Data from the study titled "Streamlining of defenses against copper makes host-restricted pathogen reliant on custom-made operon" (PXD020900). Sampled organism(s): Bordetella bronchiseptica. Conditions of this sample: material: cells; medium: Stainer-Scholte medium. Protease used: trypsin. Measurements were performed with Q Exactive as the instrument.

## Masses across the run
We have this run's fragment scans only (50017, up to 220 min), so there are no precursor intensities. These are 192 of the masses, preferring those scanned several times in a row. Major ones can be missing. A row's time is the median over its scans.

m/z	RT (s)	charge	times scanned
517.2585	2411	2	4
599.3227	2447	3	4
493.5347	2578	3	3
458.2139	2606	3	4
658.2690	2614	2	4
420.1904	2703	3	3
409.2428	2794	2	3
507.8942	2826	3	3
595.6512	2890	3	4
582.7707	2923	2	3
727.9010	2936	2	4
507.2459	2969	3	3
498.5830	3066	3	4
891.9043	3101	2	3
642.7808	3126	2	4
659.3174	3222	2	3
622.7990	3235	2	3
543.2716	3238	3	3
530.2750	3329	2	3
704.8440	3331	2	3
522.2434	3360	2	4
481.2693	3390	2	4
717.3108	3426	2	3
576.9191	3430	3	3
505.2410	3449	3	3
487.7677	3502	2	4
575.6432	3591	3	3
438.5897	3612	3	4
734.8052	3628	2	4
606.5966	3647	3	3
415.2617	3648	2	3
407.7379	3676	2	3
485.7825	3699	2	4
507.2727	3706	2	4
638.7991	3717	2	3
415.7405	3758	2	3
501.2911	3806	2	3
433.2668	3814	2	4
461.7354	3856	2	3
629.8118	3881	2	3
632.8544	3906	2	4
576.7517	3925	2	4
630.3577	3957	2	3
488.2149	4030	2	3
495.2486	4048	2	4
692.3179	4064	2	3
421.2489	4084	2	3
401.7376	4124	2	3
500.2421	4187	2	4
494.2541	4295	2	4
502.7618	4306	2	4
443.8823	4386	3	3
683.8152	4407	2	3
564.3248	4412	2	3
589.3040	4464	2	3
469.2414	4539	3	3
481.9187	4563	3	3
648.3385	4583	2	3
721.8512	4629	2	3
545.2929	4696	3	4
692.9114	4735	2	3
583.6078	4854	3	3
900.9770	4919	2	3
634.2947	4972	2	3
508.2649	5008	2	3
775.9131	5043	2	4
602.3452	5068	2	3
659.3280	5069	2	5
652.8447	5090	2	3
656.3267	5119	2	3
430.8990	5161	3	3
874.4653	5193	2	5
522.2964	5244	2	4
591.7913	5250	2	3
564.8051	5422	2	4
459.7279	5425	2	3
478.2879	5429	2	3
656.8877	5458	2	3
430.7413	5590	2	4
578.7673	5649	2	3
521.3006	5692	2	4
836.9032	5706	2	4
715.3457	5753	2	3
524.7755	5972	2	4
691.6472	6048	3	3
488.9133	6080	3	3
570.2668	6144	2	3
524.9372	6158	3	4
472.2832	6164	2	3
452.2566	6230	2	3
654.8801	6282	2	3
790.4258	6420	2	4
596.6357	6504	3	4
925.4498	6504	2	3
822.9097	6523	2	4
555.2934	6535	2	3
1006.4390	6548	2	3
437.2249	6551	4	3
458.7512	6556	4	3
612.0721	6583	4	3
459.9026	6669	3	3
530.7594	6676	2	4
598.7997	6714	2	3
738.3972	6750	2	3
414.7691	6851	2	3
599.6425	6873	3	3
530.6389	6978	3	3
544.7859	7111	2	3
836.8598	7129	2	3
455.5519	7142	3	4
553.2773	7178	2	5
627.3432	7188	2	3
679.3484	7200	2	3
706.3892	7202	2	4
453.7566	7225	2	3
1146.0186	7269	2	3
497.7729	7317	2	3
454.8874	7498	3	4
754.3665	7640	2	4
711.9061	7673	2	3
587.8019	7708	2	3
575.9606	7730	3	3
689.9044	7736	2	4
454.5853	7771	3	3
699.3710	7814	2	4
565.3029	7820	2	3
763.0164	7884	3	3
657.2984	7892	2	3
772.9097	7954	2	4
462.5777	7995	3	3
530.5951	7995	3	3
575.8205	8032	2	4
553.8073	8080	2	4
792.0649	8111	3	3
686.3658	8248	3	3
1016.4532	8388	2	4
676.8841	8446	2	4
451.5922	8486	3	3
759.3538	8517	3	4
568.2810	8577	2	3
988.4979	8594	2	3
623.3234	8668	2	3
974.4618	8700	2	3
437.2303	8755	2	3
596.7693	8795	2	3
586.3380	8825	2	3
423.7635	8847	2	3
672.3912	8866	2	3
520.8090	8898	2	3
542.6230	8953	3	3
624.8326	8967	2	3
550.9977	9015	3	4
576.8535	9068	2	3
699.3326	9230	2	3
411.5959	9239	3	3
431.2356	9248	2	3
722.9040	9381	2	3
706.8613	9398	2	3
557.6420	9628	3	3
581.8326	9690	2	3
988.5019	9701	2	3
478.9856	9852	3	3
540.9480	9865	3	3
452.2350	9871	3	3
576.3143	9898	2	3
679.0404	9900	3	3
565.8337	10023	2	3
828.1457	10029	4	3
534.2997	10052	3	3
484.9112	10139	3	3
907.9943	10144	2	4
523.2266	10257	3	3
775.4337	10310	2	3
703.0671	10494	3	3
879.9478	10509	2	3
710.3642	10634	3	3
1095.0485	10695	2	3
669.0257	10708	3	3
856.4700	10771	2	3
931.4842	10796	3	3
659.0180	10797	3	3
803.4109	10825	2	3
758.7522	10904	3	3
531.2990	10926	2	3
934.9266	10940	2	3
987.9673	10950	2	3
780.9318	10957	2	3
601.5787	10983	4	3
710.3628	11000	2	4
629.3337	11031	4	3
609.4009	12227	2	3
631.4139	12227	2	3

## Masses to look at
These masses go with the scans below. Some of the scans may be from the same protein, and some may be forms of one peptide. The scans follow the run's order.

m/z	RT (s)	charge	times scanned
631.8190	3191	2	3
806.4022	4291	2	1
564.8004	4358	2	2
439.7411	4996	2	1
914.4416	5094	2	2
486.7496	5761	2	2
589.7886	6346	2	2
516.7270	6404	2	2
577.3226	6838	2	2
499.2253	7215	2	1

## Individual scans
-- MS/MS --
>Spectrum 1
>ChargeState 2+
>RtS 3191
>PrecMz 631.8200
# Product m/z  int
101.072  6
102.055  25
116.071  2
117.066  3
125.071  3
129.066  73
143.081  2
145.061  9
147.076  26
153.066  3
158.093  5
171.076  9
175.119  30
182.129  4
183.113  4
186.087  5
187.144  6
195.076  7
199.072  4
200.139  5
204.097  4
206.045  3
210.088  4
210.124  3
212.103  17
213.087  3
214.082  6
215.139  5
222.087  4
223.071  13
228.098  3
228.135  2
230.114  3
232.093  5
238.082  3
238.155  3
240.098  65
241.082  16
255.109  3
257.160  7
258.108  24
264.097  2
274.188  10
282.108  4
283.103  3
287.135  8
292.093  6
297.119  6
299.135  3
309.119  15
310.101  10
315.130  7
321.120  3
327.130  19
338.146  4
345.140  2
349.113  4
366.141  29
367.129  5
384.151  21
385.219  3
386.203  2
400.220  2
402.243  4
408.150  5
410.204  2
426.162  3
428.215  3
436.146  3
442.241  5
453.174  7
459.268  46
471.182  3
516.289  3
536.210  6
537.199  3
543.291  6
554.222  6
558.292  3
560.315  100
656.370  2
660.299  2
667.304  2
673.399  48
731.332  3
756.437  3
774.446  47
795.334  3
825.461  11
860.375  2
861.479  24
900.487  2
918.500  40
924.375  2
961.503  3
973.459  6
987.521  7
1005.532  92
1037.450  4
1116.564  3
Peak identities:
175.12 y1
274.19 y2
402.24 y3
459.27 y4
560.32 y5
673.40 y6
774.45 y7
861.48 y8
918.50 y9
1005.53 y10
258.11 b2
345.14 b3
158.09 y1-NH3
257.16 y2-NH3
385.22 y3-NH3
442.24 y4-NH3
543.29 y5-NH3
656.37 y6-NH3
756.44 y7-H2O
900.49 y9-H2O
987.52 y10-H2O
1116.56 y11-NH3
558.29 y11-H2O 2+
240.10 b2-H2O
241.08 b2-NH3
327.13 b3-H2O
384.15 b4-H2O
471.18 b5-H2O
102.06 a1
230.11 a2
117.07 int(SG-CO)
145.06 int(SG)
186.09 int(GQ)
187.14 int(TI-CO)
200.14 int(QV-CO)
214.08 int(SGS-H2O)
215.14 int(TI)
228.14 int(QV)
232.09 int(SGS)
287.14 int(TGQ)
386.20 int(TGQV)
400.22 int(ITGQ)
101.07 imm(Q)
Suggested sequence: EQSGSTITGQVR
Assignment confidence: secure

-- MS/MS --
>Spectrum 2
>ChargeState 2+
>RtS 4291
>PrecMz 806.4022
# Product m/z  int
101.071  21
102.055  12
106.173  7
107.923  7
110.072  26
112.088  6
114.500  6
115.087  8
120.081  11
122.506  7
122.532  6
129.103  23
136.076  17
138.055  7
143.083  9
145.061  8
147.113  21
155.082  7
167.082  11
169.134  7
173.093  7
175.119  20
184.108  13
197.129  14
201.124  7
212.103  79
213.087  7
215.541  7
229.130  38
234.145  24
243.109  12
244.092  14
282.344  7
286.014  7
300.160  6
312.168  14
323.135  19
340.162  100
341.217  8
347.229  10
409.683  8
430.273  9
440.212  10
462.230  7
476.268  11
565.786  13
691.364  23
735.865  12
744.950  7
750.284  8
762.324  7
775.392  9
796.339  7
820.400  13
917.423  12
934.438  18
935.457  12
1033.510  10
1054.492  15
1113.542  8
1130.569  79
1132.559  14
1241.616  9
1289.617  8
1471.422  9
Peak identities:
147.11 y1
234.15 y2
347.23 y3
476.27 y4
691.36 y6
820.40 y7
934.44 y8
1033.51 y9
1130.57 y10
565.79 y10 2+
143.08 b2
129.10 y1-H2O
917.42 y8-NH3
1113.54 y10-NH3
1241.62 y11-NH3
115.09 a2
340.16 int(PNQ)
440.21 int(PVNE)
101.07 imm(Q)
102.06 imm(E)
Suggested sequence: AAPNQPVNESQELSK
Assignment confidence: secure

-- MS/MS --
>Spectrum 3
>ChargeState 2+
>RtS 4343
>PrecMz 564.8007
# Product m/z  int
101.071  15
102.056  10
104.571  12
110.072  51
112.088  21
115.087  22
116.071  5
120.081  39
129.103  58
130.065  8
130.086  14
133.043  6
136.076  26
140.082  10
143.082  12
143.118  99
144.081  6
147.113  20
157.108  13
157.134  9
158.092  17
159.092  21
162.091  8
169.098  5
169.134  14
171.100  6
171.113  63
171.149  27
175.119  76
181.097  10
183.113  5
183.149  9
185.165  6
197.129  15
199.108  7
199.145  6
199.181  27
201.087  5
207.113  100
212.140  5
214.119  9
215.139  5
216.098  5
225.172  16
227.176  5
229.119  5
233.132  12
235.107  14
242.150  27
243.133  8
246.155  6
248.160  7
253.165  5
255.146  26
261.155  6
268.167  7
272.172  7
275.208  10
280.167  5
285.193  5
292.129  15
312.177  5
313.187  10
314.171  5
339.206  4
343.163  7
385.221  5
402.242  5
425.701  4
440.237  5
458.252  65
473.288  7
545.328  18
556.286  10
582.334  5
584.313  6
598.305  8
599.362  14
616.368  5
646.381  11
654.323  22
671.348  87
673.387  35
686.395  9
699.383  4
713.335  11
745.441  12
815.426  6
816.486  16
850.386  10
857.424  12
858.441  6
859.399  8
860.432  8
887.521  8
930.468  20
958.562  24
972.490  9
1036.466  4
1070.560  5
Peak identities:
175.12 y1
272.17 y2
458.25 y3
859.40 y8
972.49 y9
671.35 b7
857.42 b8
157.11 y1-H2O
158.09 y1-NH3
255.15 y2-NH3
713.34 y6-H2O
253.17 b2-NH3
654.32 b7-NH3
556.29 parent-NH3 2+
216.10 int(GAS)
112.09 imm(R-NH3)
159.09 imm(W)
Suggested sequence: RLGASADWPR
Assignment confidence: secure
Likely also present: AVAAAVEELKK, 2+, precursor 564.84. Ions: y1 147.11, b2 171.11, b3 242.15, y2 275.21, b4 313.19, y5 646.38, y6 745.44, y7 816.49, y8 887.52, y9 958.56

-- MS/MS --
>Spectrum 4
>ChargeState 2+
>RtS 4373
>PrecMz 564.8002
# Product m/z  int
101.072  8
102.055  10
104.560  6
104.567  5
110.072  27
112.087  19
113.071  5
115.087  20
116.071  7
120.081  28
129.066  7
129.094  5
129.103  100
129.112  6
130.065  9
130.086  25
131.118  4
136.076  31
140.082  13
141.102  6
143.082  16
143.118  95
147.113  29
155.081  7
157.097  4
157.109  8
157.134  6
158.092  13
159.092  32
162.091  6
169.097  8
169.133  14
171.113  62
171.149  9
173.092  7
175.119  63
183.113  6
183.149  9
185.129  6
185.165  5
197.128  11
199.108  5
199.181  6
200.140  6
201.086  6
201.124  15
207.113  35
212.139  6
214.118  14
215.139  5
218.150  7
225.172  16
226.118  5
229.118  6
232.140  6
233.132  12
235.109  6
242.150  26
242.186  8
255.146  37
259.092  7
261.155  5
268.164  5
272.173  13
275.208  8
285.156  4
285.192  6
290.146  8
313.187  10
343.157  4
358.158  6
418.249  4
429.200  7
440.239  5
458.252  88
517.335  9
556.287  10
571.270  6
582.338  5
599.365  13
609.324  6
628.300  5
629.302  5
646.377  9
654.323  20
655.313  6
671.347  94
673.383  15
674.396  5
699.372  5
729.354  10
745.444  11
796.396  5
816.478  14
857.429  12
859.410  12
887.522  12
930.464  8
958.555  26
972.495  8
The same precursor as scan 3. Shared peaks include scan 3's b7, b8, y1, y2, y3, y8 and y9.
Peak identities:
175.12 y1
272.17 y2
458.25 y3
859.41 y8
972.50 y9
671.35 b7
857.43 b8
157.11 y1-H2O
158.09 y1-NH3
255.15 y2-NH3
440.24 y3-H2O
654.32 b7-NH3
129.11 a1
556.29 parent-NH3 2+
112.09 imm(R-NH3)
159.09 imm(W)
Suggested sequence: RLGASADWPR
Assignment confidence: secure
Likely also present: AVAAAVEELKK, 2+, precursor 564.84. Ions: y1 147.11, b2 171.11, b3 242.15, y2 275.21, b4 313.19, y4 517.34, y5 646.38, y6 745.44, y8 887.52, y9 958.56

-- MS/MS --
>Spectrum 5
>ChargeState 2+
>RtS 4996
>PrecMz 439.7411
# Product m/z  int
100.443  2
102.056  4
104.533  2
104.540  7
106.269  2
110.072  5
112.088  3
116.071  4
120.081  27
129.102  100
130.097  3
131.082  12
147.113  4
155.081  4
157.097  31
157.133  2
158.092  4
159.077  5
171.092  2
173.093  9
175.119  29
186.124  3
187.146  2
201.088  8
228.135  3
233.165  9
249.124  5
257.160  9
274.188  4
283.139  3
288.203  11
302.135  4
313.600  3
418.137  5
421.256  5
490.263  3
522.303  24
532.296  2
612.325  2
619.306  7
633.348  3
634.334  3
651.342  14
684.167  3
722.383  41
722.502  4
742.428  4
Peak identities:
175.12 y1
274.19 y2
421.26 y3
522.30 y4
651.34 y5
722.38 y6
157.10 b2
228.14 b3
158.09 y1-NH3
257.16 y2-NH3
129.10 a2
173.09 int(AE-CO)
201.09 int(AE)
249.12 int(TF)
302.14 int(AET)
102.06 imm(E)
112.09 imm(R-NH3)
120.08 imm(F)
Suggested sequence: GVAETFVR
Assignment confidence: secure

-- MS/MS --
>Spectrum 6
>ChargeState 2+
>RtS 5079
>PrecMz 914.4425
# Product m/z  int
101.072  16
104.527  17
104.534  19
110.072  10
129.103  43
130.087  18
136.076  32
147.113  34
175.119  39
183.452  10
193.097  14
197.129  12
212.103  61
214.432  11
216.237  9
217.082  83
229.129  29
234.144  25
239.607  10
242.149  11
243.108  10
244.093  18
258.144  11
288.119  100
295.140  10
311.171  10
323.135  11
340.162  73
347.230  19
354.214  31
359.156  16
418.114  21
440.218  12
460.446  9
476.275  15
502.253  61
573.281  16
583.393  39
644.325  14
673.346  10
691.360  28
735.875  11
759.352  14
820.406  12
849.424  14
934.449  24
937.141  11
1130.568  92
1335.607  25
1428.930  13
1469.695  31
Relative to scan 2, this peptide measures about 216.08 Da heavier. Recurring here: that scan's y1, y2, y3, y4, y6, y7, y8 and y10. Moved by the same mass: scan 2's b2 to 359.16 (b4 here).
Peak identities:
147.11 y1
234.14 y2
347.23 y3
476.28 y4
691.36 y6
820.41 y7
934.45 y8
1130.57 y10
217.08 b2
288.12 b3
359.16 b4
129.10 y1-H2O
130.09 y1-NH3
673.35 y6-H2O
197.13 int(PV)
212.10 int(PN)
243.11 int(NQ)
244.09 int(NE)
311.17 int(PVN)
340.16 int(PNQ)
101.07 imm(Q)
Suggested sequence: TDAAPNQPVNESQELSK
Assignment confidence: secure

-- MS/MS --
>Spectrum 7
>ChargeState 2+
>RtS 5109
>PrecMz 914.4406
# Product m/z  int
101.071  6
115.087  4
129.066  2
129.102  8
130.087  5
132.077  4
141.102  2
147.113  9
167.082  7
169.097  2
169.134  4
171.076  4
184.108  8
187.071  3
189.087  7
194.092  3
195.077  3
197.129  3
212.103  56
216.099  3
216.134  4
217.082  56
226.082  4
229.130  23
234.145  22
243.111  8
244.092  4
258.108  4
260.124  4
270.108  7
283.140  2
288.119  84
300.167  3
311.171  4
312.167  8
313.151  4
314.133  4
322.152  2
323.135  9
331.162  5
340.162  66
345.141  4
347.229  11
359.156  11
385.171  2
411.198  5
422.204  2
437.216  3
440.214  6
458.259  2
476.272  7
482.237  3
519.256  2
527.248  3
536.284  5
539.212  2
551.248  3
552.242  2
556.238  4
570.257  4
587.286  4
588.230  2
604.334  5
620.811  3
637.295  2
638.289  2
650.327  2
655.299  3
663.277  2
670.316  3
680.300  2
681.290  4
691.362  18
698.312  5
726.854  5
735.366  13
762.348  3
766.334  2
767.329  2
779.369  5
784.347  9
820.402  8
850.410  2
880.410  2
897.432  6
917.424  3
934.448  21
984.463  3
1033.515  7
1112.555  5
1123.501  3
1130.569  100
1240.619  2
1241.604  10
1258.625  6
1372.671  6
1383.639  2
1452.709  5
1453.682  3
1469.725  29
Same precursor as scan 6. The peaks in common include scan 6's y1, y2, y3, y4, y6, y7, y8 and y10.
Peak identities:
147.11 y1
234.15 y2
347.23 y3
476.27 y4
604.33 y5
691.36 y6
820.40 y7
934.45 y8
1033.52 y9
1130.57 y10
1258.63 y11
1372.67 y12
1469.73 y13
735.37 y13 2+
217.08 b2
288.12 b3
359.16 b4
570.26 b6
698.31 b7
129.10 y1-H2O
130.09 y1-NH3
216.13 y2-H2O
458.26 y4-H2O
917.42 y8-NH3
1112.56 y10-H2O
1240.62 y11-H2O
1241.60 y11-NH3
620.81 y11-H2O 2+
1452.71 y13-NH3
726.85 y13-NH3 2+
270.11 b3-H2O
552.24 b6-H2O
680.30 b7-H2O
681.29 b7-NH3
189.09 a2
260.12 a3
331.16 a4
670.32 a7
141.10 int(AP-CO)
169.10 int(AP)
169.13 int(PV-CO)
184.11 int(PN-CO)
187.07 int(DA)
197.13 int(PV)
212.10 int(PN)
216.10 int(SQ)
226.08 int(NE-H2O)
243.11 int(NQ)
244.09 int(NE)
258.11 int(QE)
283.14 int(APN)
311.17 int(PVN)
340.16 int(PNQ)
345.14 int(ESQ)
411.20 int(APNQ)
437.22 int(PNQP)
440.21 int(PVNE)
527.25 int(PVNES)
536.28 int(PNQPV)
650.33 int(PNQPVN)
101.07 imm(Q)
Suggested sequence: TDAAPNQPVNESQELSK
Assignment confidence: secure

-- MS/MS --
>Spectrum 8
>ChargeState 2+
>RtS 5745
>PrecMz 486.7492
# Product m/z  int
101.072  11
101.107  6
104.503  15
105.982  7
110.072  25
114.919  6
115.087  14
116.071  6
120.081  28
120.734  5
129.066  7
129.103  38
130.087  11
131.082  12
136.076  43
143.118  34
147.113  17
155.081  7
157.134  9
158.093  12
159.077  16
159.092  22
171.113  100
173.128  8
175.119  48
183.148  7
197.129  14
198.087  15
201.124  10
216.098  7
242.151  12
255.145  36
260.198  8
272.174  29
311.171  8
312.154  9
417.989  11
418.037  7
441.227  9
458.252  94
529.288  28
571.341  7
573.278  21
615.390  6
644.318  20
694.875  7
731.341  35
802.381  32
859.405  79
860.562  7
Relative to scan 4, this peptide measures about 156.10 Da lighter. The peaks in common include scan 4's y1, y2, y3 and y8.
Peak identities:
175.12 y1
272.17 y2
458.25 y3
573.28 y4
644.32 y5
731.34 y6
802.38 y7
859.41 y8
171.11 b2
242.15 b3
158.09 y1-NH3
255.15 y2-NH3
441.23 y3-NH3
311.17 b4-H2O
143.12 a2
101.07 int(GA-CO)
129.07 int(GA)
131.08 int(AS-CO)
159.08 int(AS)
198.09 int(GAS-H2O)
216.10 int(GAS)
159.09 imm(W)
Suggested sequence: LGASADWPR
Assignment confidence: secure

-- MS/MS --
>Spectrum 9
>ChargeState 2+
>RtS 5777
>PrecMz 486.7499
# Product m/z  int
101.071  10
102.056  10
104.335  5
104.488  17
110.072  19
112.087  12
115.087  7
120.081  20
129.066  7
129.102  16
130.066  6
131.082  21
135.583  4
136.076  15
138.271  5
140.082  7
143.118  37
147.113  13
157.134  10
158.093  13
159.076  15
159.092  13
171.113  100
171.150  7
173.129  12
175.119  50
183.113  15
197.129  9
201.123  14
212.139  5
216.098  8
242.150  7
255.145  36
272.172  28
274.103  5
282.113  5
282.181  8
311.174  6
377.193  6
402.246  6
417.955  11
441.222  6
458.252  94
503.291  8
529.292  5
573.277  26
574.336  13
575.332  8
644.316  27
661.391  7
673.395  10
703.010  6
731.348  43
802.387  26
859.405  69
The same precursor as scan 8. Shared peaks include scan 8's y1, y2, y3, y4, y5, y6, y7 and y8.
Peak identities:
175.12 y1
272.17 y2
458.25 y3
573.28 y4
644.32 y5
731.35 y6
802.39 y7
859.41 y8
171.11 b2
242.15 b3
158.09 y1-NH3
255.15 y2-NH3
441.22 y3-NH3
311.17 b4-H2O
143.12 a2
101.07 int(GA-CO)
129.07 int(GA)
131.08 int(AS-CO)
159.08 int(AS)
216.10 int(GAS)
274.10 int(SAD)
112.09 imm(R-NH3)
159.09 imm(W)
Suggested sequence: LGASADWPR
Assignment confidence: secure

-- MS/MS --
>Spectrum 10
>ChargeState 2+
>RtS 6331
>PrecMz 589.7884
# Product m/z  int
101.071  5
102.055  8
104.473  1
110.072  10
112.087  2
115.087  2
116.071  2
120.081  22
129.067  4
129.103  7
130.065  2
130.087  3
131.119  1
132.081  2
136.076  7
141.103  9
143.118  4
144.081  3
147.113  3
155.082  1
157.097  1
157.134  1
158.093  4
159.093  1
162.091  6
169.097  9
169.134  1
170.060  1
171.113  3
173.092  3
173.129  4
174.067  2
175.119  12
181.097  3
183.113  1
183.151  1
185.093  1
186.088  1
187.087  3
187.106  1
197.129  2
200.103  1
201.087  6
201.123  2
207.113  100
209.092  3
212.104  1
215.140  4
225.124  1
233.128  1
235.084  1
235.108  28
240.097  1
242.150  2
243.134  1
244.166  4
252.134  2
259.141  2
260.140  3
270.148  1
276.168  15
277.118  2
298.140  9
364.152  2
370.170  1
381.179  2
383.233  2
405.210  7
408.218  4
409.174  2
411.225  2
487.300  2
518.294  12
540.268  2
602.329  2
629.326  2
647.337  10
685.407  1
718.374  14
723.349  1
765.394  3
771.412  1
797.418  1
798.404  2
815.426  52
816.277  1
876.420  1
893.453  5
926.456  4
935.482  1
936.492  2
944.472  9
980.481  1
Peak identities:
175.12 y1
276.17 y2
405.21 y3
518.29 y4
647.34 y5
718.37 y6
815.43 y7
408.22 y7 2+
944.47 y8
235.11 b2
364.15 b3
158.09 y1-NH3
259.14 y2-NH3
629.33 y5-H2O
797.42 y7-H2O
798.40 y7-NH3
926.46 y8-H2O
207.11 a2
141.10 int(PA-CO)
169.10 int(PA)
173.09 int(AE-CO)
201.09 int(AE)
215.14 int(EI-CO)
225.12 int(EI-H2O)
243.13 int(EI)
277.12 int(FE)
298.14 int(EPA)
411.23 int(PAEI)
540.27 int(PAEIE)
102.06 imm(E)
112.09 imm(R-NH3)
120.08 imm(F)
Suggested sequence: SFEPAEIETR
Assignment confidence: secure

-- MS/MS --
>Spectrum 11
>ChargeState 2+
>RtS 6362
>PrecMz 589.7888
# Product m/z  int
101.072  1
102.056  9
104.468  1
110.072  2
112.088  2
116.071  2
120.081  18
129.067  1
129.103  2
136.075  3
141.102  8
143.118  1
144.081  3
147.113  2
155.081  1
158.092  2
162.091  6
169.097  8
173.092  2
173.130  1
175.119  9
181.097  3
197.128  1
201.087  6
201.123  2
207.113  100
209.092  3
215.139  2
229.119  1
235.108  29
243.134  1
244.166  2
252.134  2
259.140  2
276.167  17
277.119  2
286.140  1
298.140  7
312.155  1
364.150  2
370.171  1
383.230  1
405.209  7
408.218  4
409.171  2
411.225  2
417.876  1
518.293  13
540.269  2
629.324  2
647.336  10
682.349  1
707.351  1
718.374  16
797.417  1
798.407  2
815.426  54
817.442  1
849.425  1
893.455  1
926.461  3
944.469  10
The same precursor as scan 10. Shared peaks include scan 10's y2, y3, y4, y5, y6, y7, y7 2+ and y8.
Peak identities:
175.12 y1
276.17 y2
405.21 y3
518.29 y4
647.34 y5
718.37 y6
815.43 y7
408.22 y7 2+
944.47 y8
235.11 b2
364.15 b3
158.09 y1-NH3
259.14 y2-NH3
629.32 y5-H2O
797.42 y7-H2O
798.41 y7-NH3
926.46 y8-H2O
207.11 a2
141.10 int(PA-CO)
169.10 int(PA)
173.09 int(AE-CO)
201.09 int(AE)
215.14 int(EI-CO)
243.13 int(EI)
277.12 int(FE)
298.14 int(EPA)
411.23 int(PAEI)
540.27 int(PAEIE)
102.06 imm(E)
112.09 imm(R-NH3)
120.08 imm(F)
Suggested sequence: SFEPAEIETR
Assignment confidence: secure

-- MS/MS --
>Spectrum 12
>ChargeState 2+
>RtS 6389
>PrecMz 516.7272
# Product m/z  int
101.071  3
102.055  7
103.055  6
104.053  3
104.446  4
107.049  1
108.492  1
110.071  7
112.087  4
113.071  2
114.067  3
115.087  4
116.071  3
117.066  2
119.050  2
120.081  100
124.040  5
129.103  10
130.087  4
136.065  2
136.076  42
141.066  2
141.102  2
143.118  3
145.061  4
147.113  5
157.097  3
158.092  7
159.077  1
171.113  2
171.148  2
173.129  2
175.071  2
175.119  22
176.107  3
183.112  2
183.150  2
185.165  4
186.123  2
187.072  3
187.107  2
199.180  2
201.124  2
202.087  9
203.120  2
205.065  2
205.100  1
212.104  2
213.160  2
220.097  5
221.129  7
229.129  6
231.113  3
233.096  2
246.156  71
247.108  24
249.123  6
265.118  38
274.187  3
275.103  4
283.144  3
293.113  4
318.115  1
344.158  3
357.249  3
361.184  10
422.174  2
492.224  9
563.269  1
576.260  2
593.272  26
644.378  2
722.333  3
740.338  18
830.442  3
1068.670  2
Peak identities:
175.12 y1
246.16 y2
361.18 y3
492.22 y4
593.27 y5
740.34 y6
293.11 b2
158.09 y1-NH3
229.13 y2-NH3
344.16 y3-NH3
722.33 y6-H2O
275.10 b2-H2O
422.17 b3-H2O
102.06 a1
265.12 a2
159.08 int(DA-CO)
187.07 int(DA)
205.10 int(TM-CO)
221.13 int(FT-CO)
231.11 int(FT-H2O)
233.10 int(TM)
249.12 int(FT)
318.12 int(MDA)
104.05 imm(M)
112.09 imm(R-NH3)
120.08 imm(F)
136.08 imm(Y)
Suggested sequence: EYFTMDAR
Assignment confidence: secure

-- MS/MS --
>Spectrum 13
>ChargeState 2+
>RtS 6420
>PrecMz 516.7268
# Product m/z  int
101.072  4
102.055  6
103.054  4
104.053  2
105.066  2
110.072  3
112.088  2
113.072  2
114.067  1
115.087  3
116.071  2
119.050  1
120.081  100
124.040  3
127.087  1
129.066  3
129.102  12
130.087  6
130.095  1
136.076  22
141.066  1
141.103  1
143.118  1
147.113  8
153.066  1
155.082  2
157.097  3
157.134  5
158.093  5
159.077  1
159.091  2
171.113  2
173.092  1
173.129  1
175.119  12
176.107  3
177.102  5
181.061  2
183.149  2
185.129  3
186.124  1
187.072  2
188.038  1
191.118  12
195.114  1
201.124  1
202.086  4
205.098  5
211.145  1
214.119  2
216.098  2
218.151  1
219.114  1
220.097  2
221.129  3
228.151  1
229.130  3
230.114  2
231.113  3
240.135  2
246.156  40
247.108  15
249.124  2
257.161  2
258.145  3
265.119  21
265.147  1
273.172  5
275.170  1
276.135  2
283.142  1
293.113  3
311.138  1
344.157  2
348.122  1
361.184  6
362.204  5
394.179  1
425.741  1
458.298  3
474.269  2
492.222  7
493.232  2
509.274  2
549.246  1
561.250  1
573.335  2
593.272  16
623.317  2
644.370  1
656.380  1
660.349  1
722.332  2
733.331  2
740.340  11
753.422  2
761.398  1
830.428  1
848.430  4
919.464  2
The same precursor as scan 12. Recurring here: that scan's b2, y1, y2, y3, y4, y5 and y6.
Peak identities:
175.12 y1
246.16 y2
361.18 y3
492.22 y4
593.27 y5
740.34 y6
293.11 b2
158.09 y1-NH3
229.13 y2-NH3
344.16 y3-NH3
722.33 y6-H2O
102.06 a1
265.12 a2
159.08 int(DA-CO)
187.07 int(DA)
221.13 int(FT-CO)
231.11 int(FT-H2O)
249.12 int(FT)
283.14 int(YF-CO)
311.14 int(YF)
348.12 int(TMD)
104.05 imm(M)
112.09 imm(R-NH3)
120.08 imm(F)
136.08 imm(Y)
Suggested sequence: EYFTMDAR
Assignment confidence: secure

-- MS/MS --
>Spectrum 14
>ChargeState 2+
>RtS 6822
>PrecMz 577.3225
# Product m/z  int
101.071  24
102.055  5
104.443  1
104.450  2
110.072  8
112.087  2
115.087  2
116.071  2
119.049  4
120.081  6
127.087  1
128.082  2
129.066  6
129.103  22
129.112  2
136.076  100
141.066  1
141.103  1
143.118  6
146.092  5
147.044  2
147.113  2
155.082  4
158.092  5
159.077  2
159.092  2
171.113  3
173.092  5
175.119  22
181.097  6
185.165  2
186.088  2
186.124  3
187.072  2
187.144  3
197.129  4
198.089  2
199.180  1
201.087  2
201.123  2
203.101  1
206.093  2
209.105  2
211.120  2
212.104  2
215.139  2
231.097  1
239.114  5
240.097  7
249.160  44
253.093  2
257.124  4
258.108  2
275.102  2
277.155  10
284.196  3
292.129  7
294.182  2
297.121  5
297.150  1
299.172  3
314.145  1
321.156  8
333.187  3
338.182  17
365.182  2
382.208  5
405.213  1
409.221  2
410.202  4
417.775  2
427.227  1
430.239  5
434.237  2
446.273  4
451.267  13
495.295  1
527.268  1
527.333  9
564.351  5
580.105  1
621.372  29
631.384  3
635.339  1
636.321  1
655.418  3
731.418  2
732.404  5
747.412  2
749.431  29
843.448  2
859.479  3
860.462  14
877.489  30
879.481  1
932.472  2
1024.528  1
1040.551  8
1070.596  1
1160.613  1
Peak identities:
175.12 y1
338.18 y2
451.27 y3
564.35 y4
621.37 y5
749.43 y6
877.49 y7
1040.55 y8
277.16 b2
405.21 b3
158.09 y1-NH3
321.16 y2-NH3
434.24 y3-NH3
732.40 y6-NH3
860.46 y7-NH3
249.16 a2
143.12 int(GL-CO)
171.11 int(GL)
186.09 int(QG)
257.12 int(QQ)
284.20 int(GLI)
292.13 int(YQ)
299.17 int(QGL)
314.15 int(QQG)
427.23 int(QQGL)
101.07 imm(Q)
112.09 imm(R-NH3)
129.11 imm(R)
136.08 imm(Y)
Suggested sequence: LYQQGLIYR
Assignment confidence: secure

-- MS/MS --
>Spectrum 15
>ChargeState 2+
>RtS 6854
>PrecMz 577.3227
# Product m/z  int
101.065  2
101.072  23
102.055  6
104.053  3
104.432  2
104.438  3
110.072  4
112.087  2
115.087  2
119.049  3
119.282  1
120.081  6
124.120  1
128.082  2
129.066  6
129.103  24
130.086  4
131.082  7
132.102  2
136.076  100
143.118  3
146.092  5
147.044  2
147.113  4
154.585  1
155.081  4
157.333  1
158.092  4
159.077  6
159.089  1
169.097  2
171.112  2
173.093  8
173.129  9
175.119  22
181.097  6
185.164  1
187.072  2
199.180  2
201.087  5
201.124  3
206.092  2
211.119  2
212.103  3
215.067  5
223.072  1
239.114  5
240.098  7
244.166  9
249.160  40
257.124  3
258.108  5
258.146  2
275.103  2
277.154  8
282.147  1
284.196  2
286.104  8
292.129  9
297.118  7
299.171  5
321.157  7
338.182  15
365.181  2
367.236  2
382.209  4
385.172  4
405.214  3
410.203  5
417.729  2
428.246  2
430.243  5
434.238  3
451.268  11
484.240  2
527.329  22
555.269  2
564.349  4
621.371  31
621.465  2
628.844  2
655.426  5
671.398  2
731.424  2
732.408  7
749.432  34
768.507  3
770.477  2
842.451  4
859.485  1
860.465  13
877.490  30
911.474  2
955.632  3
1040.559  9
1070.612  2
Same precursor as scan 14. The peaks in common include that scan's y1, y2, y3, y4, y5, y6, y7 and y8.
Peak identities:
175.12 y1
338.18 y2
451.27 y3
564.35 y4
621.37 y5
749.43 y6
877.49 y7
1040.56 y8
277.15 b2
405.21 b3
158.09 y1-NH3
321.16 y2-NH3
434.24 y3-NH3
732.41 y6-NH3
860.47 y7-NH3
249.16 a2
143.12 int(GL-CO)
171.11 int(GL)
257.12 int(QQ)
284.20 int(GLI)
292.13 int(YQ)
299.17 int(QGL)
101.07 imm(Q)
112.09 imm(R-NH3)
136.08 imm(Y)
Suggested sequence: LYQQGLIYR
Assignment confidence: secure

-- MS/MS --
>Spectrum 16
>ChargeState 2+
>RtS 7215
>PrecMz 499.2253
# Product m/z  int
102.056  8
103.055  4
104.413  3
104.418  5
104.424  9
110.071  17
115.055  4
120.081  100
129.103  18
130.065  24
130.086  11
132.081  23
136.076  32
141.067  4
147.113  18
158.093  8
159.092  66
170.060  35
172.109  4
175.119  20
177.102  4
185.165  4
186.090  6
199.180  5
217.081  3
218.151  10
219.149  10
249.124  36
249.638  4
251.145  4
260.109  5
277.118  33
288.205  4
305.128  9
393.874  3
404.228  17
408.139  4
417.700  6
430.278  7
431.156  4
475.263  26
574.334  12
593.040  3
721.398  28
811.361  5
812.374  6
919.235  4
Peak identities:
147.11 y1
218.15 y2
404.23 y3
811.36 y6
129.10 y1-H2O
130.09 y1-NH3
408.14 int(YDE)
431.16 int(DEW)
102.06 imm(E)
136.08 imm(Y)
159.09 imm(W)
Suggested sequence: WYDEWAK
Assignment confidence: favoured

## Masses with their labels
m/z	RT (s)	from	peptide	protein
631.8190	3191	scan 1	EQSGSTITGQVR	valS
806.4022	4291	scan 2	AAPNQPVNESQELSK	valS
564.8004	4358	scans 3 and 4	RLGASADWPR	valS
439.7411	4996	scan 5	GVAETFVR	valS
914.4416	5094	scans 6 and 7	TDAAPNQPVNESQELSK	valS
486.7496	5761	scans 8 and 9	LGASADWPR	valS
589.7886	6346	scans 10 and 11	SFEPAEIETR	valS
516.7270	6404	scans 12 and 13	EYFTMDAR	valS
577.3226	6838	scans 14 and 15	LYQQGLIYR	valS
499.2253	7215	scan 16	WYDEWAK (uncertain)	valS, if the peptide is right

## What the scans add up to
- Scans 1, 2, 3, 4, 5, 6, 7, 8, 9, 10, 11, 12, 13, 14 and 15: 9 peptides of Valine--tRNA ligase (valS, Q7WHM6). These scans cover residues 2-28, 137-166 and 170-186 of its 960 residues. Scan 16 may belong here too.